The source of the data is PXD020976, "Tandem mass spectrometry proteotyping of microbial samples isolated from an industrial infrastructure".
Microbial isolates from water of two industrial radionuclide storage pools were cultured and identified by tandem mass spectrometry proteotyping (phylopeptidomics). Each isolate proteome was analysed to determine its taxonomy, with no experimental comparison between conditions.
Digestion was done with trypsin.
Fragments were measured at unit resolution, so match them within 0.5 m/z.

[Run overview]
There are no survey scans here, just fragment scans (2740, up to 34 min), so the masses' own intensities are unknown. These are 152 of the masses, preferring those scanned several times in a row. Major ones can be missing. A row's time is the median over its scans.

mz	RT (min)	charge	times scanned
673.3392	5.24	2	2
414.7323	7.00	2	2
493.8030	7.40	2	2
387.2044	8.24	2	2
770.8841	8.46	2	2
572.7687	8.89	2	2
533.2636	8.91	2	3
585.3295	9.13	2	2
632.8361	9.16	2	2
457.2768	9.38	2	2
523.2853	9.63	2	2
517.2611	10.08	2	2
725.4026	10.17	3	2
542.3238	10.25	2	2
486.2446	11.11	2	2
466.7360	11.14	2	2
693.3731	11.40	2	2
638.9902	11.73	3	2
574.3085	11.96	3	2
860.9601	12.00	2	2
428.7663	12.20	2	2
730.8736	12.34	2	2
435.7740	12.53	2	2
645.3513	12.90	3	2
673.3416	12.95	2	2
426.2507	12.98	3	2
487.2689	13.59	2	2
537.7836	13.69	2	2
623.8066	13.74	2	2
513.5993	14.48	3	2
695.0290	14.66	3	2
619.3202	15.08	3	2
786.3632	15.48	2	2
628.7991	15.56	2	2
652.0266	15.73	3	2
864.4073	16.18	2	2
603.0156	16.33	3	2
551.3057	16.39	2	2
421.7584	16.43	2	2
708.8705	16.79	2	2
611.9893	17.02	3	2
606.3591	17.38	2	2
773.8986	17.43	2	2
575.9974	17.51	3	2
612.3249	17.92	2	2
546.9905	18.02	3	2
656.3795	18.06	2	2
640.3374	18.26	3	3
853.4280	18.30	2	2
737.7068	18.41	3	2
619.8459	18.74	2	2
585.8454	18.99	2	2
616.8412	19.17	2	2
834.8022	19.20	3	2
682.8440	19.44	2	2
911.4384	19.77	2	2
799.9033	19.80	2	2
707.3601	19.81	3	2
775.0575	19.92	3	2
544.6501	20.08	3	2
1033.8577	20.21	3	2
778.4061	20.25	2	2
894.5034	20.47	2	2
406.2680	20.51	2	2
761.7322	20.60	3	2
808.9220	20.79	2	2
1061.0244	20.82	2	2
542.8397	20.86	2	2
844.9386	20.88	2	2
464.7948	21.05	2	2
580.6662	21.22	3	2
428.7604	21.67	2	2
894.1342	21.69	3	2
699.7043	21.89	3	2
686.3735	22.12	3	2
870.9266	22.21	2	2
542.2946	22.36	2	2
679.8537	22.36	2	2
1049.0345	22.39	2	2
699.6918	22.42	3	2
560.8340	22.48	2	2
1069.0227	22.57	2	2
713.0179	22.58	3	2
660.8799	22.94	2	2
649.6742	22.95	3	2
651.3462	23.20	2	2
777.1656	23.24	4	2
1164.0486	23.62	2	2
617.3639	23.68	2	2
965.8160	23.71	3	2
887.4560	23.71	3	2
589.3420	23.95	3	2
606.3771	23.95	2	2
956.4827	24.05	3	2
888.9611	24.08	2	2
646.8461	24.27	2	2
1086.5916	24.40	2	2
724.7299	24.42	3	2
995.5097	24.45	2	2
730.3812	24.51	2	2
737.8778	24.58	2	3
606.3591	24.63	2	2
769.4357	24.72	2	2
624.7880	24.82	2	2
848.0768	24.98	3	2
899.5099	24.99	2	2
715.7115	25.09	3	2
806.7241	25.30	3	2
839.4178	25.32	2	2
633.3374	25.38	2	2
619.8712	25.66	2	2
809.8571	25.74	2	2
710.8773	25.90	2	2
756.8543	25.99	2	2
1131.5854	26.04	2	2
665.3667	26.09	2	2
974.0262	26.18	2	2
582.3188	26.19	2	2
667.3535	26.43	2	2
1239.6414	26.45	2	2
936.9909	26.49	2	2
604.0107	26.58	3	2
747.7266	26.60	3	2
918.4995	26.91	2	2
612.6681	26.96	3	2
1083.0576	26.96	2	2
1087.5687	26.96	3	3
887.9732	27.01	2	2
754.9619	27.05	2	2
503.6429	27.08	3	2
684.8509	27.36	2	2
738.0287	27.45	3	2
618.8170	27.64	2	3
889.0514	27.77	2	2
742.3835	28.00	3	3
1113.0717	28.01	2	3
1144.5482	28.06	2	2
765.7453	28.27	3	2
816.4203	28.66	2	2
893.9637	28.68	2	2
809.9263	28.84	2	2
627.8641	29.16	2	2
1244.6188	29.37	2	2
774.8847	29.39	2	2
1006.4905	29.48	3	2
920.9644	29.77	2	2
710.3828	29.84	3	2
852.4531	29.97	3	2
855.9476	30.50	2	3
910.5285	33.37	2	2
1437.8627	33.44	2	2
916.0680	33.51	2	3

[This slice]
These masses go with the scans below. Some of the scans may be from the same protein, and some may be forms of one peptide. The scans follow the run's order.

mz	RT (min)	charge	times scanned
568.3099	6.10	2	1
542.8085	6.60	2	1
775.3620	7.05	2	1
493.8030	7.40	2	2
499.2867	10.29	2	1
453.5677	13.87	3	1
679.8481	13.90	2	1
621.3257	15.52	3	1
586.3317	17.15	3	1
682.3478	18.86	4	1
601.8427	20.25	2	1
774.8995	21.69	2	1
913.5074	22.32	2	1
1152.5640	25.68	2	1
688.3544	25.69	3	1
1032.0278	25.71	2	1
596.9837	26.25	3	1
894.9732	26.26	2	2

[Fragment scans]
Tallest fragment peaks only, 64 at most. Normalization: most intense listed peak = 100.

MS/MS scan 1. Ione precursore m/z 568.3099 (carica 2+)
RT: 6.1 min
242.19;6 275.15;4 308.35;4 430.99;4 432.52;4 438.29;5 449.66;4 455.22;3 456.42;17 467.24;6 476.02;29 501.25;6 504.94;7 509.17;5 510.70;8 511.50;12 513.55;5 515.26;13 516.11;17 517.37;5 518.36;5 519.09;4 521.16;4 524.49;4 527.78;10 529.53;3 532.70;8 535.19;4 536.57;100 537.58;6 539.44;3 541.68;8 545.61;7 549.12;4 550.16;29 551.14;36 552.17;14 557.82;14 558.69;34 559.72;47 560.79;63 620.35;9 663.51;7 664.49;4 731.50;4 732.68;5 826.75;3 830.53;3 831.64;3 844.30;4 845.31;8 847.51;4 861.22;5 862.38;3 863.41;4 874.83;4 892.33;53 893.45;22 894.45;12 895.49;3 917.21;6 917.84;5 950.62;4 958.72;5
Interpretation: ANSSIM[+15.9949]QLKK, fair, 65%
Source protein: Pyruvate carboxylase (LEL_05014, A0A168HSH6, Akanthomyces lecanii), if the peptide is right
Peak assignments:
242.19;6[unknown] 275.15;4[y2] 308.35;4[unknown] 430.99;4[unknown] 432.52;4[unknown] 438.29;5[unknown] 449.66;4[unknown] 455.22;3[b5-H2O] 456.42;17[unknown] 467.24;6[unknown] 476.02;29[y8^2+] 501.25;6[unknown] 504.94;7[unknown] 509.17;5[unknown] 510.70;8[unknown] 511.50;12[unknown] 513.55;5[unknown] 515.26;13[unknown] 516.11;17[y4] 517.37;5[unknown] 518.36;5[unknown] 519.09;4[unknown] 521.16;4[unknown] 524.49;4[unknown] 527.78;10[unknown] 529.53;3[unknown] 532.70;8[unknown] 535.19;4[unknown] 536.57;100[unknown] 537.58;6[unknown] 539.44;3[unknown] 541.68;8[unknown] 545.61;7[unknown] 549.12;4[unknown] 550.16;29[unknown] 551.14;36[unknown] 552.17;14[unknown] 557.82;14[unknown] 558.69;34[unknown] 559.72;47[prec-H2O^2+] 560.79;63[unknown] 620.35;9[b6] 663.51;7[y5] 664.49;4[y5 iso1] 731.50;4[b7-NH3] 732.68;5[unknown] 826.75;3[unknown] 830.53;3[unknown] 831.64;3[unknown] 844.30;4[unknown] 845.31;8[unknown] 847.51;4[unknown] 861.22;5[unknown] 862.38;3[unknown] 863.41;4[unknown] 874.83;4[unknown] 892.33;53[unknown] 893.45;22[unknown] 894.45;12[unknown] 895.49;3[unknown] 917.21;6[unknown] 917.84;5[unknown] 950.62;4[y8] 958.72;5[unknown]

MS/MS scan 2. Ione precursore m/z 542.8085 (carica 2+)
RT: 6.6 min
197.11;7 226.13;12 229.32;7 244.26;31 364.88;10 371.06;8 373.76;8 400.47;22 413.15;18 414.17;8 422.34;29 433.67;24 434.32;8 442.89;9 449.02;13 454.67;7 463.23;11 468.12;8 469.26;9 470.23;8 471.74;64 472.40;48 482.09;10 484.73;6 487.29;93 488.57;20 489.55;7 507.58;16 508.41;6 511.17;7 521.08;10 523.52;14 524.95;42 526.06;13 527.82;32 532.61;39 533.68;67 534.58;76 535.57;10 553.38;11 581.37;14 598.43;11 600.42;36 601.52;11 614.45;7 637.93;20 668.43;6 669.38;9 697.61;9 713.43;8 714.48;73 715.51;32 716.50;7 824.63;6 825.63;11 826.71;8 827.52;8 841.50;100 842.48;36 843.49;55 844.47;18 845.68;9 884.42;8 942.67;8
Interpretation: AAVENISRPK, firm, 99%
Source protein: Pyruvate carboxylase (LEL_05014, A0A168HSH6, Akanthomyces lecanii)
Peak assignments:
197.11;7[unknown] 226.13;12[y2-H2O] 229.32;7[unknown] 244.26;31[y2] 364.88;10[unknown] 371.06;8[unknown] 373.76;8[unknown] 400.47;22[unknown] 413.15;18[unknown] 414.17;8[unknown] 422.34;29[y7^2+] 433.67;24[unknown] 434.32;8[unknown] 442.89;9[unknown] 449.02;13[unknown] 454.67;7[unknown] 463.23;11[unknown] 468.12;8[unknown] 469.26;9[unknown] 470.23;8[unknown] 471.74;64[y8^2+] 472.40;48[unknown] 482.09;10[unknown] 484.73;6[unknown] 487.29;93[y4] 488.57;20[unknown] 489.55;7[unknown] 507.58;16[y9^2+] 508.41;6[unknown] 511.17;7[unknown] 521.08;10[unknown] 523.52;14[unknown] 524.95;42[unknown] 526.06;13[unknown] 527.82;32[unknown] 532.61;39[unknown] 533.68;67[prec-H2O^2+] 534.58;76[unknown] 535.57;10[unknown] 553.38;11[unknown] 581.37;14[b6-NH3] 598.43;11[b6] 600.42;36[y5] 601.52;11[y5 iso1] 614.45;7[unknown] 637.93;20[unknown] 668.43;6[b7-NH3] 669.38;9[unknown] 697.61;9[unknown] 713.43;8[unknown] 714.48;73[y6] 715.51;32[y6 iso1] 716.50;7[unknown] 824.63;6[unknown] 825.63;11[unknown] 826.71;8[unknown] 827.52;8[unknown] 841.50;100[b8] 842.48;36[b8 iso1] 843.49;55[y7] 844.47;18[y7 iso1] 845.68;9[unknown] 884.42;8[unknown] 942.67;8[y8]

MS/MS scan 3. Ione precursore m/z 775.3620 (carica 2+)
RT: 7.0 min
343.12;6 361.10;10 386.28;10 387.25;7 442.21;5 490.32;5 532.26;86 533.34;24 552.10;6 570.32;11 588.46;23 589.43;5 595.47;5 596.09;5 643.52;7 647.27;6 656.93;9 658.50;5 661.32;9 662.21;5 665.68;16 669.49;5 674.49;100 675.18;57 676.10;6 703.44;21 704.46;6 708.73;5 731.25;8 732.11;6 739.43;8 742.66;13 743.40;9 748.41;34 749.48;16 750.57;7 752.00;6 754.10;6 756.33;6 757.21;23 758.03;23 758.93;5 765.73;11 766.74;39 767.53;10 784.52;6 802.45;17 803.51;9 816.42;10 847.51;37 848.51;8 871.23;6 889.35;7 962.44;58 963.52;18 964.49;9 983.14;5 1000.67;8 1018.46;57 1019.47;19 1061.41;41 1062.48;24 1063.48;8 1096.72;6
Interpretation: SDGTKVDVSEPC[+57.0215]QK, firm, 99%
Source protein: Pyruvate carboxylase (LEL_05014, A0A168HSH6, Akanthomyces lecanii)
Peak assignments:
343.12;6[b4-H2O] 361.10;10[b4] 386.28;10[unknown] 387.25;7[unknown] 442.21;5[unknown] 490.32;5[unknown] 532.26;86[y4] 533.34;24[y4 iso1] 552.10;6[unknown] 570.32;11[b6-H2O] 588.46;23[b6] 589.43;5[b6 iso1] 595.47;5[y10^2+] 596.09;5[unknown] 643.52;7[unknown] 647.27;6[unknown] 656.93;9[unknown] 658.50;5[unknown] 661.32;9[y5] 662.21;5[y5 iso1] 665.68;16[unknown] 669.49;5[unknown] 674.49;100[y12^2+] 675.18;57[unknown] 676.10;6[unknown] 703.44;21[b7] 704.46;6[b7 iso1] 708.73;5[unknown] 731.25;8[unknown] 732.11;6[unknown] 739.43;8[unknown] 742.66;13[unknown] 743.40;9[unknown] 748.41;34[y6] 749.48;16[y6 iso1] 750.57;7[unknown] 752.00;6[unknown] 754.10;6[unknown] 756.33;6[unknown] 757.21;23[unknown] 758.03;23[unknown] 758.93;5[unknown] 765.73;11[unknown] 766.74;39[prec-H2O^2+] 767.53;10[unknown] 784.52;6[b8-H2O] 802.45;17[b8] 803.51;9[b8 iso1] 816.42;10[unknown] 847.51;37[y7] 848.51;8[y7 iso1] 871.23;6[unknown] 889.35;7[b9] 962.44;58[y8] 963.52;18[y8 iso1] 964.49;9[unknown] 983.14;5[unknown] 1000.67;8[unknown] 1018.46;57[b10] 1019.47;19[b10 iso1] 1061.41;41[y9] 1062.48;24[y9 iso1] 1063.48;8[unknown] 1096.72;6[unknown]

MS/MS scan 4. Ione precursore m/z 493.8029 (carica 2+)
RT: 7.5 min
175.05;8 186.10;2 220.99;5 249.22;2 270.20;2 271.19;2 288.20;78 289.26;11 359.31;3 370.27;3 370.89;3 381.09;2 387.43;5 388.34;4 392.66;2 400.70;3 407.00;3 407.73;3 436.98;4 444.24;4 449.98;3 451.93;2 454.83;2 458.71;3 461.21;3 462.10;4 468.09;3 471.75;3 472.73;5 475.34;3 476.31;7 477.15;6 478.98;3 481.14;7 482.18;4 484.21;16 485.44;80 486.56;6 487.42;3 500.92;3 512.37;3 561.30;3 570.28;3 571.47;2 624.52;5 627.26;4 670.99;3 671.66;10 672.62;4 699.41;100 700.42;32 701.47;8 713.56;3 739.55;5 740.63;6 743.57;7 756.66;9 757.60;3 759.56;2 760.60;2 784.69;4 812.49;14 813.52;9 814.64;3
Interpretation: no reliable match

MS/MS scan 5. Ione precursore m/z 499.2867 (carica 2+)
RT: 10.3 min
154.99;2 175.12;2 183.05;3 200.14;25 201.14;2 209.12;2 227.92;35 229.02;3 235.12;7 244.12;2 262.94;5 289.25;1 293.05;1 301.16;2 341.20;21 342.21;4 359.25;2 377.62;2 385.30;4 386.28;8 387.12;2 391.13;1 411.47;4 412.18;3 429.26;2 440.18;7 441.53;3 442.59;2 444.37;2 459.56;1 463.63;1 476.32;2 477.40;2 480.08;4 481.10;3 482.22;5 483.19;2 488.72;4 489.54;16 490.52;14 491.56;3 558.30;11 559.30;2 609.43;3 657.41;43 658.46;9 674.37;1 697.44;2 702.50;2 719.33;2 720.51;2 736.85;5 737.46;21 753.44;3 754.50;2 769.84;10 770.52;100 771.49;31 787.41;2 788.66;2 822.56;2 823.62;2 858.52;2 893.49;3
Interpretation: NILVEQGPK, firm, 99%
Source protein: Pyruvate carboxylase (LEL_05014, A0A168HSH6, Akanthomyces lecanii)
Peak assignments:
154.99;2[unknown] 175.12;2[unknown] 183.05;3[unknown] 200.14;25[a2] 201.14;2[unknown] 209.12;2[unknown] 227.92;35[b2] 229.02;3[unknown] 235.12;7[unknown] 244.12;2[unknown] 262.94;5[unknown] 289.25;1[unknown] 293.05;1[unknown] 301.16;2[unknown] 341.20;21[b3] 342.21;4[unknown] 359.25;2[unknown] 377.62;2[unknown] 385.30;4[unknown] 386.28;8[unknown] 387.12;2[unknown] 391.13;1[unknown] 411.47;4[unknown] 412.18;3[unknown] 429.26;2[y4] 440.18;7[b4] 441.53;3[unknown] 442.59;2[unknown] 444.37;2[unknown] 459.56;1[unknown] 463.63;1[unknown] 476.32;2[unknown] 477.40;2[unknown] 480.08;4[unknown] 481.10;3[unknown] 482.22;5[unknown] 483.19;2[unknown] 488.72;4[unknown] 489.54;16[unknown] 490.52;14[unknown] 491.56;3[unknown] 558.30;11[y5] 559.30;2[y5 iso1] 609.43;3[unknown] 657.41;43[y6] 658.46;9[y6 iso1] 674.37;1[unknown] 697.44;2[b6] 702.50;2[unknown] 719.33;2[unknown] 720.51;2[unknown] 736.85;5[unknown] 737.46;21[b7-NH3] 753.44;3[y7-NH3] 754.50;2[unknown] 769.84;10[unknown] 770.52;100[y7] 771.49;31[y7 iso1] 787.41;2[unknown] 788.66;2[unknown] 822.56;2[unknown] 823.62;2[unknown] 858.52;2[unknown] 893.49;3[unknown]

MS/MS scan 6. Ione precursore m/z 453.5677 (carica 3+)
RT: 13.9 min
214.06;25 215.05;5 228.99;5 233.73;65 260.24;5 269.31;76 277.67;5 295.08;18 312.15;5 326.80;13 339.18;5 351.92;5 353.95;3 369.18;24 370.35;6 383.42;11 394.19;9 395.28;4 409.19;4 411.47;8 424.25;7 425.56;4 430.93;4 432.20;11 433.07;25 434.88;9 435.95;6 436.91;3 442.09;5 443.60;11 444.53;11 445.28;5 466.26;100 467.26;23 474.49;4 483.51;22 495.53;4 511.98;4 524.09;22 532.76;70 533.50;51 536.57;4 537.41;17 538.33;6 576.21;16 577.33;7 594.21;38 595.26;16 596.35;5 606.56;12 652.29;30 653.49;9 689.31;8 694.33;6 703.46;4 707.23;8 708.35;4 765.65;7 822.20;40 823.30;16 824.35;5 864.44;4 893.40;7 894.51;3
Interpretation: FM[+15.9949]VTVIDAPGHR, firm, 99%
Source protein: Elongation factor 1-alpha (LEL_07203, A0A168FI18, Akanthomyces lecanii)
Peak assignments:
214.06;25[unknown] 215.05;5[unknown] 228.99;5[unknown] 233.73;65[y4^2+] 260.24;5[unknown] 269.31;76[y5^2+] 277.67;5[unknown] 295.08;18[b2] 312.15;5[y2] 326.80;13[y6^2+] 339.18;5[unknown] 351.92;5[unknown] 353.95;3[unknown] 369.18;24[y3] 370.35;6[y3 iso1] 383.42;11[y7^2+] 394.19;9[b3] 395.28;4[unknown] 409.19;4[unknown] 411.47;8[unknown] 424.25;7[unknown] 425.56;4[unknown] 430.93;4[unknown] 432.20;11[unknown] 433.07;25[y8^2+] 434.88;9[unknown] 435.95;6[unknown] 436.91;3[unknown] 442.09;5[unknown] 443.60;11[unknown] 444.53;11[unknown] 445.28;5[unknown] 466.26;100[y4] 467.26;23[y4 iso1] 474.49;4[unknown] 483.51;22[y9^2+] 495.53;4[unknown] 511.98;4[unknown] 524.09;22[unknown] 532.76;70[y10^2+] 533.50;51[unknown] 536.57;4[unknown] 537.41;17[y5] 538.33;6[y5 iso1] 576.21;16[b5-H2O] 577.33;7[b5-H2O iso1] 594.21;38[b5] 595.26;16[b5 iso1] 596.35;5[unknown] 606.56;12[y11^2+] 652.29;30[y6] 653.49;9[unknown] 689.31;8[b6-H2O] 694.33;6[unknown] 703.46;4[unknown] 707.23;8[unknown] 708.35;4[unknown] 765.65;7[unknown] 822.20;40[unknown] 823.30;16[unknown] 824.35;5[unknown] 864.44;4[y8] 893.40;7[b8] 894.51;3[b8 iso1]

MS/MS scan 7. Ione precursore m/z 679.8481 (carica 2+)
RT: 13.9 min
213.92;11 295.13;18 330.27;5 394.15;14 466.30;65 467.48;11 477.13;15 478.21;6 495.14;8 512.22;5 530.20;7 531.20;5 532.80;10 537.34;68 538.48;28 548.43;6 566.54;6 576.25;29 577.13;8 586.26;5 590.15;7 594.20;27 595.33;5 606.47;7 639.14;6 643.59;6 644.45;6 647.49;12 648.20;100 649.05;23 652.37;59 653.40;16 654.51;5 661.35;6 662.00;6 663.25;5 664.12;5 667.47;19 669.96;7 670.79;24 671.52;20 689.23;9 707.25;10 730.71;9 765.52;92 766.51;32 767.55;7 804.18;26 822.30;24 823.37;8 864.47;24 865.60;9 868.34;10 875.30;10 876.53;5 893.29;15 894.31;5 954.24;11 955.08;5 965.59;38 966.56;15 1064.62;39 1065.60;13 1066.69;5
Same neutral mass as scan 6, in a different charge state and at about the same time. The peaks in common include scan 6's b3, b5, y4, y5, y6, y8, y10^2+ and y11^2+.
Interpretation: FM[+15.9949]VTVIDAPGHR, firm, 99%
Source protein: Elongation factor 1-alpha (LEL_07203, A0A168FI18, Akanthomyces lecanii)
Peak assignments:
213.92;11[unknown] 295.13;18[b2] 330.27;5[unknown] 394.15;14[b3] 466.30;65[y4] 467.48;11[y4 iso1] 477.13;15[unknown] 478.21;6[unknown] 495.14;8[b4] 512.22;5[unknown] 530.20;7[unknown] 531.20;5[unknown] 532.80;10[y10^2+] 537.34;68[y5] 538.48;28[y5 iso1] 548.43;6[unknown] 566.54;6[unknown] 576.25;29[b5-H2O] 577.13;8[b5-H2O iso1] 586.26;5[unknown] 590.15;7[unknown] 594.20;27[b5] 595.33;5[b5 iso1] 606.47;7[y11^2+] 639.14;6[unknown] 643.59;6[unknown] 644.45;6[unknown] 647.49;12[unknown] 648.20;100[unknown] 649.05;23[unknown] 652.37;59[y6] 653.40;16[y6 iso1] 654.51;5[unknown] 661.35;6[unknown] 662.00;6[unknown] 663.25;5[unknown] 664.12;5[unknown] 667.47;19[unknown] 669.96;7[unknown] 670.79;24[prec-H2O^2+] 671.52;20[unknown] 689.23;9[unknown] 707.25;10[unknown] 730.71;9[unknown] 765.52;92[y7] 766.51;32[y7 iso1] 767.55;7[unknown] 804.18;26[unknown] 822.30;24[b7] 823.37;8[b7 iso1] 864.47;24[y8] 865.60;9[y8 iso1] 868.34;10[unknown] 875.30;10[unknown] 876.53;5[unknown] 893.29;15[unknown] 894.31;5[unknown] 954.24;11[unknown] 955.08;5[unknown] 965.59;38[y9] 966.56;15[y9 iso1] 1064.62;39[y10] 1065.60;13[y10 iso1] 1066.69;5[unknown]

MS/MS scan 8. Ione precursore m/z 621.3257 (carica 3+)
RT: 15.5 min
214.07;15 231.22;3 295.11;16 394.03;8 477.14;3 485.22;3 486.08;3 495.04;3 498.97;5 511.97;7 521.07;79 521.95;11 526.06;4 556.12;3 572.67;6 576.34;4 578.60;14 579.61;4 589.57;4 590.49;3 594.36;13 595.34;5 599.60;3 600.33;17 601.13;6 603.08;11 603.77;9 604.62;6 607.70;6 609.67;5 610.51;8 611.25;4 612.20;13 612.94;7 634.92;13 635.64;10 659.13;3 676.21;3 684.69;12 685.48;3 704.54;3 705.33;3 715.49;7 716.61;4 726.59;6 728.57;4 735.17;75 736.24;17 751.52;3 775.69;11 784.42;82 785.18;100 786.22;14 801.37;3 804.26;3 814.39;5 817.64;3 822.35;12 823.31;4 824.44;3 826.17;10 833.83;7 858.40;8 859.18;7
Compared with scan 7, the neutral mass is about 503.27 Da heavier. The peaks in common include scan 7's b2, b3, b4, b5 and b7. Moved by the same mass, divided by the ion's charge: scan 7's y10^2+ to 784.42 (y14^2+ here).
Interpretation: FM[+15.9949]VTVIDAPGHRDFIK, firm, 99%
Source protein: Elongation factor 1-alpha (LEL_07203, A0A168FI18, Akanthomyces lecanii)
Peak assignments:
214.07;15[unknown] 231.22;3[unknown] 295.11;16[b2] 394.03;8[b3] 477.14;3[unknown] 485.22;3[y8^2+] 486.08;3[unknown] 495.04;3[b4] 498.97;5[unknown] 511.97;7[unknown] 521.07;79[y9^2+] 521.95;11[unknown] 526.06;4[unknown] 556.12;3[unknown] 572.67;6[unknown] 576.34;4[unknown] 578.60;14[y10^2+] 579.61;4[unknown] 589.57;4[unknown] 590.49;3[unknown] 594.36;13[b5] 595.34;5[b5 iso1] 599.60;3[unknown] 600.33;17[unknown] 601.13;6[unknown] 603.08;11[unknown] 603.77;9[unknown] 604.62;6[unknown] 607.70;6[unknown] 609.67;5[unknown] 610.51;8[unknown] 611.25;4[unknown] 612.20;13[unknown] 612.94;7[unknown] 634.92;13[y11^2+] 635.64;10[unknown] 659.13;3[unknown] 676.21;3[unknown] 684.69;12[y12^2+] 685.48;3[unknown] 704.54;3[unknown] 705.33;3[unknown] 715.49;7[unknown] 716.61;4[unknown] 726.59;6[unknown] 728.57;4[unknown] 735.17;75[y13^2+] 736.24;17[unknown] 751.52;3[unknown] 775.69;11[unknown] 784.42;82[y14^2+] 785.18;100[unknown] 786.22;14[unknown] 801.37;3[unknown] 804.26;3[unknown] 814.39;5[unknown] 817.64;3[unknown] 822.35;12[b7] 823.31;4[b7 iso1] 824.44;3[unknown] 826.17;10[unknown] 833.83;7[unknown] 858.40;8[unknown] 859.18;7[unknown]

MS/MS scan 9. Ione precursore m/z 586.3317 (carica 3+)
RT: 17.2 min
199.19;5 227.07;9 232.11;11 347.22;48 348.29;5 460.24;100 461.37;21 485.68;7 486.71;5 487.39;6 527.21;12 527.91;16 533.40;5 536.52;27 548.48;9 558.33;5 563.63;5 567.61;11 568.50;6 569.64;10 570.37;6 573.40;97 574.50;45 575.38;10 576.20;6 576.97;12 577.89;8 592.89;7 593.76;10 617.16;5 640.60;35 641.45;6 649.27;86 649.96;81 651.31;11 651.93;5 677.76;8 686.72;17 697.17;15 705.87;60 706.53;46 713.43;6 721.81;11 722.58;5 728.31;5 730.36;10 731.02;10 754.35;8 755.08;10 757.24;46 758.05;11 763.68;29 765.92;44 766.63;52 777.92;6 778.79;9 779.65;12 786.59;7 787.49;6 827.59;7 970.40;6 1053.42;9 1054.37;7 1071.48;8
Interpretation: LIASAEKEGATILLDGR, firm, 99%
Source protein: methylmalonate-semialdehyde dehydrogenase (CoA acylating) (LEL_01983, A0A162L082, Akanthomyces lecanii)
Peak assignments:
199.19;5[a2] 227.07;9[b2] 232.11;11[y2] 347.22;48[y3] 348.29;5[unknown] 460.24;100[y4] 461.37;21[y4 iso1] 485.68;7[b10^2+] 486.71;5[unknown] 487.39;6[unknown] 527.21;12[unknown] 527.91;16[unknown] 533.40;5[unknown] 536.52;27[b11^2+] 548.48;9[unknown] 558.33;5[unknown] 563.63;5[unknown] 567.61;11[unknown] 568.50;6[unknown] 569.64;10[unknown] 570.37;6[unknown] 573.40;97[y5] 574.50;45[y5 iso1] 575.38;10[unknown] 576.20;6[unknown] 576.97;12[unknown] 577.89;8[unknown] 592.89;7[b12^2+] 593.76;10[unknown] 617.16;5[unknown] 640.60;35[b13-H2O^2+] 641.45;6[unknown] 649.27;86[b13^2+] 649.96;81[unknown] 651.31;11[y12^2+] 651.93;5[unknown] 677.76;8[unknown] 686.72;17[y13^2+ or y6] 697.17;15[b14-H2O^2+] 705.87;60[b14^2+] 706.53;46[unknown] 713.43;6[b7] 721.81;11[unknown] 722.58;5[unknown] 728.31;5[unknown] 730.36;10[y14^2+] 731.02;10[unknown] 754.35;8[unknown] 755.08;10[unknown] 757.24;46[unknown] 758.05;11[unknown] 763.68;29[b15^2+] 765.92;44[y15^2+] 766.63;52[unknown] 777.92;6[unknown] 778.79;9[unknown] 779.65;12[unknown] 786.59;7[unknown] 787.49;6[unknown] 827.59;7[unknown] 970.40;6[b10] 1053.42;9[unknown] 1054.37;7[unknown] 1071.48;8[b11]

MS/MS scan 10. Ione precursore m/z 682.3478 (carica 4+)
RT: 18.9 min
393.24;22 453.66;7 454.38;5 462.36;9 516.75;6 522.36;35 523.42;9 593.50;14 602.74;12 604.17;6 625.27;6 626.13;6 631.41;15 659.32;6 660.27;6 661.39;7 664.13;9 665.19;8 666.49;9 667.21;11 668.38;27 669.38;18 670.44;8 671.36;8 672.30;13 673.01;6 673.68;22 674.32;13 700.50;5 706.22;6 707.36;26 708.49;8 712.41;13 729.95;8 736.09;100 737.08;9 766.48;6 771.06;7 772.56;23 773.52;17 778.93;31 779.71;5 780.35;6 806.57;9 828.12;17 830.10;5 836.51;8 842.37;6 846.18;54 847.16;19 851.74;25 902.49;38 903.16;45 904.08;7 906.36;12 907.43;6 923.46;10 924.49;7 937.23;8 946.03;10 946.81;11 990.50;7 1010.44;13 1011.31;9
Interpretation: IAVEHGAQLIHPGYGFLSENAEFAR, firm, 99%
Source protein: Pyruvate carboxylase (LEL_05014, A0A168HSH6, Akanthomyces lecanii)
Peak assignments:
393.24;22[y3] 453.66;7[unknown] 454.38;5[unknown] 462.36;9[y8^2+] 516.75;6[unknown] 522.36;35[y4] 523.42;9[y4 iso1] 593.50;14[y5] 602.74;12[unknown] 604.17;6[unknown] 625.27;6[unknown] 626.13;6[unknown] 631.41;15[unknown] 659.32;6[unknown] 660.27;6[unknown] 661.39;7[unknown] 664.13;9[unknown] 665.19;8[unknown] 666.49;9[unknown] 667.21;11[unknown] 668.38;27[unknown] 669.38;18[unknown] 670.44;8[unknown] 671.36;8[unknown] 672.30;13[unknown] 673.01;6[unknown] 673.68;22[unknown] 674.32;13[b19^3+] 700.50;5[unknown] 706.22;6[unknown] 707.36;26[y6] 708.49;8[y6 iso1] 712.41;13[b20^3+] 729.95;8[unknown] 736.09;100[b21^3+] 737.08;9[unknown] 766.48;6[unknown] 771.06;7[unknown] 772.56;23[b15^2+] 773.52;17[unknown] 778.93;31[b22^3+] 779.71;5[unknown] 780.35;6[unknown] 806.57;9[b8] 828.12;17[b23^3+] 830.10;5[unknown] 836.51;8[y7] 842.37;6[unknown] 846.18;54[b16^2+] 847.16;19[unknown] 851.74;25[b24^3+] 902.49;38[b17^2+] 903.16;45[unknown] 904.08;7[unknown] 906.36;12[y8-NH3] 907.43;6[y8-NH3 iso1] 923.46;10[y8] 924.49;7[y8 iso1] 937.23;8[unknown] 946.03;10[b18^2+] 946.81;11[unknown] 990.50;7[unknown] 1010.44;13[b19^2+] 1011.31;9[unknown]

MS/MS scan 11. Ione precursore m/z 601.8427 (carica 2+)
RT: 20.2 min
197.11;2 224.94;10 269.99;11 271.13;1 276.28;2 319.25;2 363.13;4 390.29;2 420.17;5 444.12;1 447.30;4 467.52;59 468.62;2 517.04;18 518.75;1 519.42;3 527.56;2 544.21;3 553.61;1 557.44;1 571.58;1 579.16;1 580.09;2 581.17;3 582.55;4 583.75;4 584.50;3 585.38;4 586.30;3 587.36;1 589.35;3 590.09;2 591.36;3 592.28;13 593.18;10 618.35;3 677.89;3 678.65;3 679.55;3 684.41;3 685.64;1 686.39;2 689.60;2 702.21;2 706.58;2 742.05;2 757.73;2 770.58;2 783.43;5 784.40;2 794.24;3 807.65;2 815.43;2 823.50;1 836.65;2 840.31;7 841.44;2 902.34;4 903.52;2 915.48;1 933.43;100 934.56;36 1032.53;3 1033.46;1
Interpretation: GLVPFAVVGSEK, firm, 99%
Source protein: Cell division control protein 10 (LEL_09637, A0A168C7N4, Akanthomyces lecanii)
Peak assignments:
197.11;2[unknown] 224.94;10[unknown] 269.99;11[b3] 271.13;1[unknown] 276.28;2[unknown] 319.25;2[unknown] 363.13;4[y3] 390.29;2[unknown] 420.17;5[y4] 444.12;1[unknown] 447.30;4[unknown] 467.52;59[y9^2+] 468.62;2[unknown] 517.04;18[y10^2+] 518.75;1[unknown] 519.42;3[unknown] 527.56;2[unknown] 544.21;3[unknown] 553.61;1[unknown] 557.44;1[unknown] 571.58;1[unknown] 579.16;1[unknown] 580.09;2[unknown] 581.17;3[unknown] 582.55;4[unknown] 583.75;4[unknown] 584.50;3[unknown] 585.38;4[b6] 586.30;3[unknown] 587.36;1[unknown] 589.35;3[unknown] 590.09;2[unknown] 591.36;3[unknown] 592.28;13[unknown] 593.18;10[unknown] 618.35;3[y6] 677.89;3[unknown] 678.65;3[unknown] 679.55;3[unknown] 684.41;3[b7] 685.64;1[unknown] 686.39;2[unknown] 689.60;2[unknown] 702.21;2[unknown] 706.58;2[unknown] 742.05;2[unknown] 757.73;2[unknown] 770.58;2[unknown] 783.43;5[b8] 784.40;2[b8 iso1] 794.24;3[unknown] 807.65;2[unknown] 815.43;2[unknown] 823.50;1[unknown] 836.65;2[unknown] 840.31;7[b9] 841.44;2[b9 iso1] 902.34;4[unknown] 903.52;2[unknown] 915.48;1[unknown] 933.43;100[y9] 934.56;36[y9 iso1] 1032.53;3[y10] 1033.46;1[y10 iso1]

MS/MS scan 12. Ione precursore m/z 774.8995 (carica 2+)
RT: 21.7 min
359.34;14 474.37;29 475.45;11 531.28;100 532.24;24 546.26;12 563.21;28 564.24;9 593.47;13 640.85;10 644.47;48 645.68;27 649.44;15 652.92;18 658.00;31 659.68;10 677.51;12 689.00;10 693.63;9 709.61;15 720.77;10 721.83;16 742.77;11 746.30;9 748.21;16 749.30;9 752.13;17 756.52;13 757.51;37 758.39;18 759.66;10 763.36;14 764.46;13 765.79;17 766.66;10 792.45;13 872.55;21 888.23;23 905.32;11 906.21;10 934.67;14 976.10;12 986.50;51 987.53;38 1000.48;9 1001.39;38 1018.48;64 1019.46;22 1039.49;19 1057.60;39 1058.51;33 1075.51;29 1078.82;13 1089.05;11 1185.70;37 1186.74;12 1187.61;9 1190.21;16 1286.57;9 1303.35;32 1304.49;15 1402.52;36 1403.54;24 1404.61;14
Interpretation: AYEQANDLLGDIVK, firm, 99%
Source protein: Pyruvate carboxylase (LEL_05014, A0A168HSH6, Akanthomyces lecanii)
Peak assignments:
359.34;14[y3] 474.37;29[y4] 475.45;11[y4 iso1] 531.28;100[y5] 532.24;24[y5 iso1] 546.26;12[b5-NH3] 563.21;28[b5] 564.24;9[b5 iso1] 593.47;13[y11^2+] 640.85;10[unknown] 644.47;48[y6] 645.68;27[unknown] 649.44;15[unknown] 652.92;18[unknown] 658.00;31[y12^2+] 659.68;10[unknown] 677.51;12[unknown] 689.00;10[unknown] 693.63;9[unknown] 709.61;15[unknown] 720.77;10[unknown] 721.83;16[unknown] 742.77;11[unknown] 746.30;9[unknown] 748.21;16[unknown] 749.30;9[unknown] 752.13;17[unknown] 756.52;13[unknown] 757.51;37[y7] 758.39;18[y7 iso1] 759.66;10[unknown] 763.36;14[unknown] 764.46;13[unknown] 765.79;17[prec-H2O^2+] 766.66;10[unknown] 792.45;13[b7] 872.55;21[y8] 888.23;23[unknown] 905.32;11[b8] 906.21;10[unknown] 934.67;14[unknown] 976.10;12[unknown] 986.50;51[y9] 987.53;38[y9 iso1] 1000.48;9[b9-H2O] 1001.39;38[unknown] 1018.48;64[b9] 1019.46;22[b9 iso1] 1039.49;19[unknown] 1057.60;39[y10] 1058.51;33[y10 iso1] 1075.51;29[b10] 1078.82;13[unknown] 1089.05;11[unknown] 1185.70;37[y11] 1186.74;12[y11 iso1] 1187.61;9[unknown] 1190.21;16[unknown] 1286.57;9[b12-NH3] 1303.35;32[unknown] 1304.49;15[unknown] 1402.52;36[unknown] 1403.54;24[unknown] 1404.61;14[unknown]

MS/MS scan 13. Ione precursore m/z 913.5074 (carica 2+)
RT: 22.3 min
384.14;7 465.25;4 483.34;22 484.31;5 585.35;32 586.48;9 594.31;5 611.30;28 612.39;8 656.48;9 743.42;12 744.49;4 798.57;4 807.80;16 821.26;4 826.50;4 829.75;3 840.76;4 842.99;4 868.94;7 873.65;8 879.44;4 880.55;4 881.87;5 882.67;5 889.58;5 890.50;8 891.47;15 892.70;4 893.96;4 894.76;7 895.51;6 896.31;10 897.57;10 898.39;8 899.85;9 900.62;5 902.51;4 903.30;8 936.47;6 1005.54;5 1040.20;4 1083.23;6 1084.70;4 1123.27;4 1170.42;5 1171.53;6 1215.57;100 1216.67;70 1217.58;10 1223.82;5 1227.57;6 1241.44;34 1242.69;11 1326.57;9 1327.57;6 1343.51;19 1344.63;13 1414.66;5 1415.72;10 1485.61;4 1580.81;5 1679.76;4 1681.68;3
Interpretation: LVQAAQPLDFSAPLEVK, firm, 99%
Source protein: Eukaryotic translation initiation factor 3 subunit L (LEL_03292, A0A168IYG7, Akanthomyces lecanii)
Peak assignments:
384.14;7[a4] 465.25;4[b5-H2O] 483.34;22[b5] 484.31;5[b5 iso1] 585.35;32[y5] 586.48;9[y5 iso1] 594.31;5[b6-NH3] 611.30;28[b6] 612.39;8[b6 iso1] 656.48;9[y6] 743.42;12[y7] 744.49;4[y7 iso1] 798.57;4[unknown] 807.80;16[y15^2+] 821.26;4[unknown] 826.50;4[unknown] 829.75;3[unknown] 840.76;4[unknown] 842.99;4[unknown] 868.94;7[unknown] 873.65;8[unknown] 879.44;4[unknown] 880.55;4[unknown] 881.87;5[unknown] 882.67;5[unknown] 889.58;5[unknown] 890.50;8[y8] 891.47;15[unknown] 892.70;4[unknown] 893.96;4[unknown] 894.76;7[unknown] 895.51;6[unknown] 896.31;10[unknown] 897.57;10[unknown] 898.39;8[unknown] 899.85;9[unknown] 900.62;5[unknown] 902.51;4[unknown] 903.30;8[unknown] 936.47;6[b9] 1005.54;5[y9] 1040.20;4[unknown] 1083.23;6[unknown] 1084.70;4[unknown] 1123.27;4[unknown] 1170.42;5[b11] 1171.53;6[unknown] 1215.57;100[y11] 1216.67;70[y11 iso1] 1217.58;10[unknown] 1223.82;5[b12-H2O] 1227.57;6[unknown] 1241.44;34[b12] 1242.69;11[unknown] 1326.57;9[y12-NH3] 1327.57;6[y12-NH3 iso1] 1343.51;19[y12] 1344.63;13[y12 iso1] 1414.66;5[y13] 1415.72;10[unknown] 1485.61;4[unknown] 1580.81;5[b15] 1679.76;4[b16] 1681.68;3[unknown]

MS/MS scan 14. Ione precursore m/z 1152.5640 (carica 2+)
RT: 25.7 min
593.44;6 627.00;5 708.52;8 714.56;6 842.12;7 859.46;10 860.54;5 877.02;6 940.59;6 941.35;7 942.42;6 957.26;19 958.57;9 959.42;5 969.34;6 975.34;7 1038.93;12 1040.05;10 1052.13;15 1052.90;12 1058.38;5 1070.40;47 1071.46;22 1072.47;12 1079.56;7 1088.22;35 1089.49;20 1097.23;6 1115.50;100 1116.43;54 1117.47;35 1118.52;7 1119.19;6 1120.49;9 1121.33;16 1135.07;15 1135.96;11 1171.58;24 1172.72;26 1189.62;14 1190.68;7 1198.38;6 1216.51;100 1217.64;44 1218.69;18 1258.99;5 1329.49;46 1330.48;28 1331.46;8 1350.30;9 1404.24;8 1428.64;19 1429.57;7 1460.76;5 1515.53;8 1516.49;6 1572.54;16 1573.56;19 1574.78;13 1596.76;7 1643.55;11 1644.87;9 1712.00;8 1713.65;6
Interpretation: LDGGNGFAGSVITPFYDSM[+15.9949]LVK, good, 90%
Source protein: Pyruvate carboxylase (LEL_05014, A0A168HSH6, Akanthomyces lecanii)
Peak assignments:
593.44;6[y5] 627.00;5[unknown] 708.52;8[unknown] 714.56;6[unknown] 842.12;7[unknown] 859.46;10[b10-NH3] 860.54;5[b10-NH3 iso1] 877.02;6[unknown] 940.59;6[unknown] 941.35;7[unknown] 942.42;6[unknown] 957.26;19[b11-H2O] 958.57;9[unknown] 959.42;5[unknown] 969.34;6[unknown] 975.34;7[b11] 1038.93;12[y20^2+] 1040.05;10[unknown] 1052.13;15[unknown] 1052.90;12[unknown] 1058.38;5[unknown] 1070.40;47[b12-H2O] 1071.46;22[unknown] 1072.47;12[unknown] 1079.56;7[unknown] 1088.22;35[b12] 1089.49;20[unknown] 1097.23;6[unknown] 1115.50;100[y9] 1116.43;54[y9 iso1] 1117.47;35[unknown] 1118.52;7[unknown] 1119.19;6[unknown] 1120.49;9[unknown] 1121.33;16[unknown] 1135.07;15[unknown] 1135.96;11[unknown] 1171.58;24[b13-H2O] 1172.72;26[unknown] 1189.62;14[b13] 1190.68;7[b13 iso1] 1198.38;6[y10-H2O] 1216.51;100[y10] 1217.64;44[y10 iso1] 1218.69;18[unknown] 1258.99;5[unknown] 1329.49;46[y11] 1330.48;28[y11 iso1] 1331.46;8[unknown] 1350.30;9[unknown] 1404.24;8[unknown] 1428.64;19[y12] 1429.57;7[y12 iso1] 1460.76;5[unknown] 1515.53;8[y13] 1516.49;6[y13 iso1] 1572.54;16[y14] 1573.56;19[unknown] 1574.78;13[unknown] 1596.76;7[b16] 1643.55;11[y15] 1644.87;9[unknown] 1712.00;8[unknown] 1713.65;6[unknown]

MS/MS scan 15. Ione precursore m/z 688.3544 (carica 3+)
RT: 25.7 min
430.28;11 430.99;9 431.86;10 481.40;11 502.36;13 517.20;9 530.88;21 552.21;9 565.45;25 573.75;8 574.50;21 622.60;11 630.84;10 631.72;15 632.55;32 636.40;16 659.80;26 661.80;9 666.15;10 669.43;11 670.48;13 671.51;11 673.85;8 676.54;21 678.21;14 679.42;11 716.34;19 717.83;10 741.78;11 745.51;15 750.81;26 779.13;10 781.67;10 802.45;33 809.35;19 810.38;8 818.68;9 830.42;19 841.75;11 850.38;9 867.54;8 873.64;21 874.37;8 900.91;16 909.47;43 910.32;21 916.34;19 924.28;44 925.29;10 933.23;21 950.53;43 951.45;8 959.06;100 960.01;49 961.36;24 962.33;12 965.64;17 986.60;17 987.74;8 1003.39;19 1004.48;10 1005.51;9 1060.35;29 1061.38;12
Interpretation: VVGDLAQFMVSNGLDAEAVK, good, 90%
Source protein: Pyruvate carboxylase (LEL_05014, A0A168HSH6, Akanthomyces lecanii)
Peak assignments:
430.28;11[unknown] 430.99;9[unknown] 431.86;10[unknown] 481.40;11[unknown] 502.36;13[y10^2+] 517.20;9[y5] 530.88;21[b10^2+] 552.21;9[unknown] 565.45;25[unknown] 573.75;8[unknown] 574.50;21[b11^2+] 622.60;11[unknown] 630.84;10[unknown] 631.72;15[unknown] 632.55;32[y6] 636.40;16[unknown] 659.80;26[b13^2+] 661.80;9[unknown] 666.15;10[unknown] 669.43;11[unknown] 670.48;13[unknown] 671.51;11[unknown] 673.85;8[unknown] 676.54;21[unknown] 678.21;14[unknown] 679.42;11[unknown] 716.34;19[b14^2+] 717.83;10[unknown] 741.78;11[unknown] 745.51;15[unknown] 750.81;26[unknown] 779.13;10[unknown] 781.67;10[unknown] 802.45;33[y8] 809.35;19[b16^2+] 810.38;8[unknown] 818.68;9[unknown] 830.42;19[b8] 841.75;11[unknown] 850.38;9[unknown] 867.54;8[unknown] 873.64;21[unknown] 874.37;8[unknown] 900.91;16[unknown] 909.47;43[b18^2+] 910.32;21[unknown] 916.34;19[y9] 924.28;44[unknown] 925.29;10[unknown] 933.23;21[unknown] 950.53;43[unknown] 951.45;8[unknown] 959.06;100[b19^2+] 960.01;49[unknown] 961.36;24[b9] 962.33;12[b9 iso1] 965.64;17[unknown] 986.60;17[unknown] 987.74;8[unknown] 1003.39;19[y10] 1004.48;10[y10 iso1] 1005.51;9[unknown] 1060.35;29[b10] 1061.38;12[b10 iso1]

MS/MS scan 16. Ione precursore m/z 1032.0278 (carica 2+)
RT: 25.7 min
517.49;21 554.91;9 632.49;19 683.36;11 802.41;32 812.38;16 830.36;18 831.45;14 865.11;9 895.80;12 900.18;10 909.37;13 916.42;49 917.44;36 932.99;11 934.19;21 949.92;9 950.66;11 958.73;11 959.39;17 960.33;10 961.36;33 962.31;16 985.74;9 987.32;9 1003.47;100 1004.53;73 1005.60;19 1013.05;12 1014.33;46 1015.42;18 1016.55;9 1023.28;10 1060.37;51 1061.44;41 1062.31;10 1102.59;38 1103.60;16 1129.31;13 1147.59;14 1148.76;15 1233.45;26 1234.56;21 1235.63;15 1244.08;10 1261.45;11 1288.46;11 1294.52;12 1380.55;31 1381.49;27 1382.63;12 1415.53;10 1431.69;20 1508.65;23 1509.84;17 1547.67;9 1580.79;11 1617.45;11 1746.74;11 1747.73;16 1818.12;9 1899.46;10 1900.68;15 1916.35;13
Same neutral mass as scan 15, in a different charge state and at about the same time. The peaks in common include that scan's b8, b9, b10, y5, y6, y8, y9 and y10.
Interpretation: VVGDLAQFMVSNGLDAEAVK, firm, 99%
Source protein: Pyruvate carboxylase (LEL_05014, A0A168HSH6, Akanthomyces lecanii)
Peak assignments:
517.49;21[y5] 554.91;9[unknown] 632.49;19[y6] 683.36;11[b7] 802.41;32[y8] 812.38;16[b8-H2O] 830.36;18[b8] 831.45;14[unknown] 865.11;9[unknown] 895.80;12[unknown] 900.18;10[unknown] 909.37;13[unknown] 916.42;49[y9] 917.44;36[y9 iso1] 932.99;11[y18^2+] 934.19;21[unknown] 949.92;9[unknown] 950.66;11[unknown] 958.73;11[unknown] 959.39;17[unknown] 960.33;10[unknown] 961.36;33[b9] 962.31;16[b9 iso1] 985.74;9[unknown] 987.32;9[unknown] 1003.47;100[y10] 1004.53;73[y10 iso1] 1005.60;19[unknown] 1013.05;12[unknown] 1014.33;46[unknown] 1015.42;18[unknown] 1016.55;9[unknown] 1023.28;10[prec-H2O^2+] 1060.37;51[b10] 1061.44;41[b10 iso1] 1062.31;10[unknown] 1102.59;38[y11] 1103.60;16[y11 iso1] 1129.31;13[unknown] 1147.59;14[b11] 1148.76;15[unknown] 1233.45;26[y12] 1234.56;21[y12 iso1] 1235.63;15[unknown] 1244.08;10[unknown] 1261.45;11[b12] 1288.46;11[unknown] 1294.52;12[unknown] 1380.55;31[y13] 1381.49;27[y13 iso1] 1382.63;12[unknown] 1415.53;10[unknown] 1431.69;20[b14] 1508.65;23[y14] 1509.84;17[y14 iso1] 1547.67;9[unknown] 1580.79;11[unknown] 1617.45;11[unknown] 1746.74;11[b17] 1747.73;16[unknown] 1818.12;9[unknown] 1899.46;10[unknown] 1900.68;15[unknown] 1916.35;13[unknown]

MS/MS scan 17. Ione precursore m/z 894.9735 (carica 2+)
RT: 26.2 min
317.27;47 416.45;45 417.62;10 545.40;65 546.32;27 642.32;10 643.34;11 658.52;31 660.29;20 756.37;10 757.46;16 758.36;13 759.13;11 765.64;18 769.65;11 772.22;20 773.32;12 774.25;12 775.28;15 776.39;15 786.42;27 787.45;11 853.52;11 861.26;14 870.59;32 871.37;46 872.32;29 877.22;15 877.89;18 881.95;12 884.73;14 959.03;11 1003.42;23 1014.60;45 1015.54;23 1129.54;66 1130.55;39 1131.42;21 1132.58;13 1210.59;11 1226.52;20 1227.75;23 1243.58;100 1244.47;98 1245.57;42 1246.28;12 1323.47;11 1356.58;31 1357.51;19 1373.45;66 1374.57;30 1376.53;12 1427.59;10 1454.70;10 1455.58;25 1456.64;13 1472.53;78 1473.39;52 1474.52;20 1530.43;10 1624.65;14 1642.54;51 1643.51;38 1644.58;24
Interpretation: VFDALNDIDQLEVGIK, firm, 99%
Source protein: Pyruvate carboxylase (LEL_05014, A0A168HSH6, Akanthomyces lecanii)
Peak assignments:
317.27;47[y3] 416.45;45[y4] 417.62;10[y4 iso1] 545.40;65[y5] 546.32;27[unknown] 642.32;10[b6-H2O] 643.34;11[b6-NH3] 658.52;31[y6] 660.29;20[b6] 756.37;10[unknown] 757.46;16[b7-H2O] 758.36;13[unknown] 759.13;11[unknown] 765.64;18[unknown] 769.65;11[unknown] 772.22;20[unknown] 773.32;12[unknown] 774.25;12[unknown] 775.28;15[b7] 776.39;15[unknown] 786.42;27[y7] 787.45;11[y7 iso1] 853.52;11[unknown] 861.26;14[unknown] 870.59;32[unknown] 871.37;46[b8-NH3] 872.32;29[b8-NH3 iso1] 877.22;15[unknown] 877.89;18[unknown] 881.95;12[unknown] 884.73;14[unknown] 959.03;11[unknown] 1003.42;23[b9] 1014.60;45[y9] 1015.54;23[y9 iso1] 1129.54;66[y10] 1130.55;39[y10 iso1] 1131.42;21[unknown] 1132.58;13[unknown] 1210.59;11[unknown] 1226.52;20[b11-H2O or y11-NH3] 1227.75;23[unknown] 1243.58;100[y11] 1244.47;98[unknown] 1245.57;42[unknown] 1246.28;12[unknown] 1323.47;11[unknown] 1356.58;31[y12] 1357.51;19[y12 iso1] 1373.45;66[b12] 1374.57;30[b12 iso1] 1376.53;12[unknown] 1427.59;10[y13] 1454.70;10[b13-H2O] 1455.58;25[b13-NH3] 1456.64;13[b13-NH3 iso1] 1472.53;78[b13] 1473.39;52[b13 iso1] 1474.52;20[unknown] 1530.43;10[unknown] 1624.65;14[b15-H2O] 1642.54;51[b15] 1643.51;38[b15 iso1] 1644.58;24[unknown]

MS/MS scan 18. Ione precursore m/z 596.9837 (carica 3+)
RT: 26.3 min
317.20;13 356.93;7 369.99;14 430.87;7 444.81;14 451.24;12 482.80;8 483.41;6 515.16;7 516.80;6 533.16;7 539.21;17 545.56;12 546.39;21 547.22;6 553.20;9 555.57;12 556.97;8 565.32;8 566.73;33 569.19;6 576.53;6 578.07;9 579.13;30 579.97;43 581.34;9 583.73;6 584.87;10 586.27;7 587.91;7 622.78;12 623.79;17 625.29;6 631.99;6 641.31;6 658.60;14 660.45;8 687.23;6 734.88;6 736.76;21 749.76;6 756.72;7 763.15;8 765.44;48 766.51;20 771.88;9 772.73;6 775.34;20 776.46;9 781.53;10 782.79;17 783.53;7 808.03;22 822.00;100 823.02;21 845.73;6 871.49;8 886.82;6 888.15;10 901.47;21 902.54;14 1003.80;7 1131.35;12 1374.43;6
The same neutral mass as scan 17, at another charge and at about the same time. Recurring here: that scan's b6, b7, y3, y5 and y6.
Interpretation: VFDALNDIDQLEVGIK, firm, 99%
Source protein: Pyruvate carboxylase (LEL_05014, A0A168HSH6, Akanthomyces lecanii)
Peak assignments:
317.20;13[y3] 356.93;7[unknown] 369.99;14[unknown] 430.87;7[unknown] 444.81;14[b8^2+] 451.24;12[y8^2+] 482.80;8[unknown] 483.41;6[unknown] 515.16;7[unknown] 516.80;6[unknown] 533.16;7[unknown] 539.21;17[unknown] 545.56;12[y5] 546.39;21[b5] 547.22;6[b5 iso1] 553.20;9[unknown] 555.57;12[unknown] 556.97;8[unknown] 565.32;8[y10^2+] 566.73;33[b10^2+] 569.19;6[unknown] 576.53;6[unknown] 578.07;9[unknown] 579.13;30[unknown] 579.97;43[unknown] 581.34;9[unknown] 583.73;6[unknown] 584.87;10[unknown] 586.27;7[unknown] 587.91;7[unknown] 622.78;12[b11^2+ or y11^2+] 623.79;17[unknown] 625.29;6[unknown] 631.99;6[unknown] 641.31;6[y6-NH3] 658.60;14[y6] 660.45;8[b6] 687.23;6[b12^2+] 734.88;6[unknown] 736.76;21[b13^2+] 749.76;6[unknown] 756.72;7[unknown] 763.15;8[unknown] 765.44;48[b14^2+] 766.51;20[unknown] 771.88;9[y14^2+] 772.73;6[unknown] 775.34;20[b7] 776.46;9[b7 iso1] 781.53;10[unknown] 782.79;17[unknown] 783.53;7[unknown] 808.03;22[unknown] 822.00;100[b15^2+] 823.02;21[unknown] 845.73;6[y15^2+] 871.49;8[unknown] 886.82;6[unknown] 888.15;10[unknown] 901.47;21[y8] 902.54;14[y8 iso1] 1003.80;7[unknown] 1131.35;12[b10] 1374.43;6[unknown]

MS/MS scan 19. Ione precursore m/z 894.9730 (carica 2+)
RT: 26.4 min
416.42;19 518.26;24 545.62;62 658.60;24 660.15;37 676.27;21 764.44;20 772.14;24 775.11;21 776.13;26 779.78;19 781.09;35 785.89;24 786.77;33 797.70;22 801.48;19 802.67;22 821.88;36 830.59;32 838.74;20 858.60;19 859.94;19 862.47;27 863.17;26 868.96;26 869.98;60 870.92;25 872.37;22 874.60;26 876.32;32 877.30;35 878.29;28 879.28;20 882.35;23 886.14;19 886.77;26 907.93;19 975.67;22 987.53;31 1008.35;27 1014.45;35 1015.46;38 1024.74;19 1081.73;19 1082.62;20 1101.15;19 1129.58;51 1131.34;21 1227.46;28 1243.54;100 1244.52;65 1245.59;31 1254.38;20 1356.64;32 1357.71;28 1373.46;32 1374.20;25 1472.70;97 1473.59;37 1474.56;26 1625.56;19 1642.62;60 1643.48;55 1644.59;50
Same precursor as scan 17 and at about the same time. The peaks in common include scan 17's b12, b13, b15, y4, y9, y10, y11 and y12.
Interpretation: VFDALNDIDQLEVGIK, firm, 99%
Source protein: Pyruvate carboxylase (LEL_05014, A0A168HSH6, Akanthomyces lecanii)
Peak assignments:
416.42;19[y4] 518.26;24[a5] 545.62;62[unknown] 658.60;24[unknown] 660.15;37[b6] 676.27;21[unknown] 764.44;20[unknown] 772.14;24[y14^2+] 775.11;21[b7] 776.13;26[unknown] 779.78;19[unknown] 781.09;35[unknown] 785.89;24[unknown] 786.77;33[unknown] 797.70;22[unknown] 801.48;19[unknown] 802.67;22[unknown] 821.88;36[unknown] 830.59;32[unknown] 838.74;20[unknown] 858.60;19[unknown] 859.94;19[unknown] 862.47;27[unknown] 863.17;26[unknown] 868.96;26[unknown] 869.98;60[unknown] 870.92;25[unknown] 872.37;22[unknown] 874.60;26[unknown] 876.32;32[unknown] 877.30;35[unknown] 878.29;28[unknown] 879.28;20[unknown] 882.35;23[unknown] 886.14;19[prec-H2O^2+] 886.77;26[unknown] 907.93;19[unknown] 975.67;22[unknown] 987.53;31[unknown] 1008.35;27[unknown] 1014.45;35[y9] 1015.46;38[unknown] 1024.74;19[unknown] 1081.73;19[unknown] 1082.62;20[unknown] 1101.15;19[unknown] 1129.58;51[y10] 1131.34;21[b10] 1227.46;28[b11-NH3] 1243.54;100[y11] 1244.52;65[unknown] 1245.59;31[unknown] 1254.38;20[unknown] 1356.64;32[y12] 1357.71;28[y12 iso1] 1373.46;32[b12] 1374.20;25[unknown] 1472.70;97[b13] 1473.59;37[b13 iso1] 1474.56;26[unknown] 1625.56;19[unknown] 1642.62;60[b15] 1643.48;55[b15 iso1] 1644.59;50[unknown]

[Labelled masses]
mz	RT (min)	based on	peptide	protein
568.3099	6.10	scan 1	ANSSIM[+15.9949]QLKK (uncertain)	Pyruvate carboxylase (A0A168HSH6), if the peptide is right
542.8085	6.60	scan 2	AAVENISRPK	Pyruvate carboxylase (A0A168HSH6)
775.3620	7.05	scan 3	SDGTKVDVSEPC[+57.0215]QK	Pyruvate carboxylase (A0A168HSH6)
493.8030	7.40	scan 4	no label	-
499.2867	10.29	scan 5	NILVEQGPK	Pyruvate carboxylase (A0A168HSH6)
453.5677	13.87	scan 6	FM[+15.9949]VTVIDAPGHR	Elongation factor 1-alpha (A0A168FI18)
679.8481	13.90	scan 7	FM[+15.9949]VTVIDAPGHR	Elongation factor 1-alpha (A0A168FI18)
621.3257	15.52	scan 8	FM[+15.9949]VTVIDAPGHRDFIK	Elongation factor 1-alpha (A0A168FI18)
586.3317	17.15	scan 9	LIASAEKEGATILLDGR	methylmalonate-semialdehyde dehydrogenase (CoA acylating) (A0A162L082)
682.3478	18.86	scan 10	IAVEHGAQLIHPGYGFLSENAEFAR	Pyruvate carboxylase (A0A168HSH6)
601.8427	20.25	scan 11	GLVPFAVVGSEK	Cell division control protein 10 (A0A168C7N4)
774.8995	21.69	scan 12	AYEQANDLLGDIVK	Pyruvate carboxylase (A0A168HSH6)
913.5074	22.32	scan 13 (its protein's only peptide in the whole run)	LVQAAQPLDFSAPLEVK	Eukaryotic translation initiation factor 3 subunit L (A0A168IYG7) (rests on one peptide)
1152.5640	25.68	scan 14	LDGGNGFAGSVITPFYDSM[+15.9949]LVK	Pyruvate carboxylase (A0A168HSH6)
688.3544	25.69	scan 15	VVGDLAQFMVSNGLDAEAVK	Pyruvate carboxylase (A0A168HSH6)
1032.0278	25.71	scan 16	VVGDLAQFMVSNGLDAEAVK	Pyruvate carboxylase (A0A168HSH6)
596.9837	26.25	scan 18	VFDALNDIDQLEVGIK	Pyruvate carboxylase (A0A168HSH6)
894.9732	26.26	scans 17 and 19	VFDALNDIDQLEVGIK	Pyruvate carboxylase (A0A168HSH6)

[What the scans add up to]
- Scans 2, 3, 5, 10, 12, 14, 15, 16, 17, 18 and 19: 8 peptides of Pyruvate carboxylase (LEL_05014, A0A168HSH6, Akanthomyces lecanii). These scans cover residues 112-136, 414-435, 542-555, 559-567, 692-707, 906-919, 926-945 and 1108-1117 of its 1193 residues. Scan 1 may belong here too.
- Scans 6, 7 and 8: 2 peptides of Elongation factor 1-alpha (LEL_07203, A0A168FI18, Akanthomyces lecanii). These scans cover residues 86-101 of its 460 residues.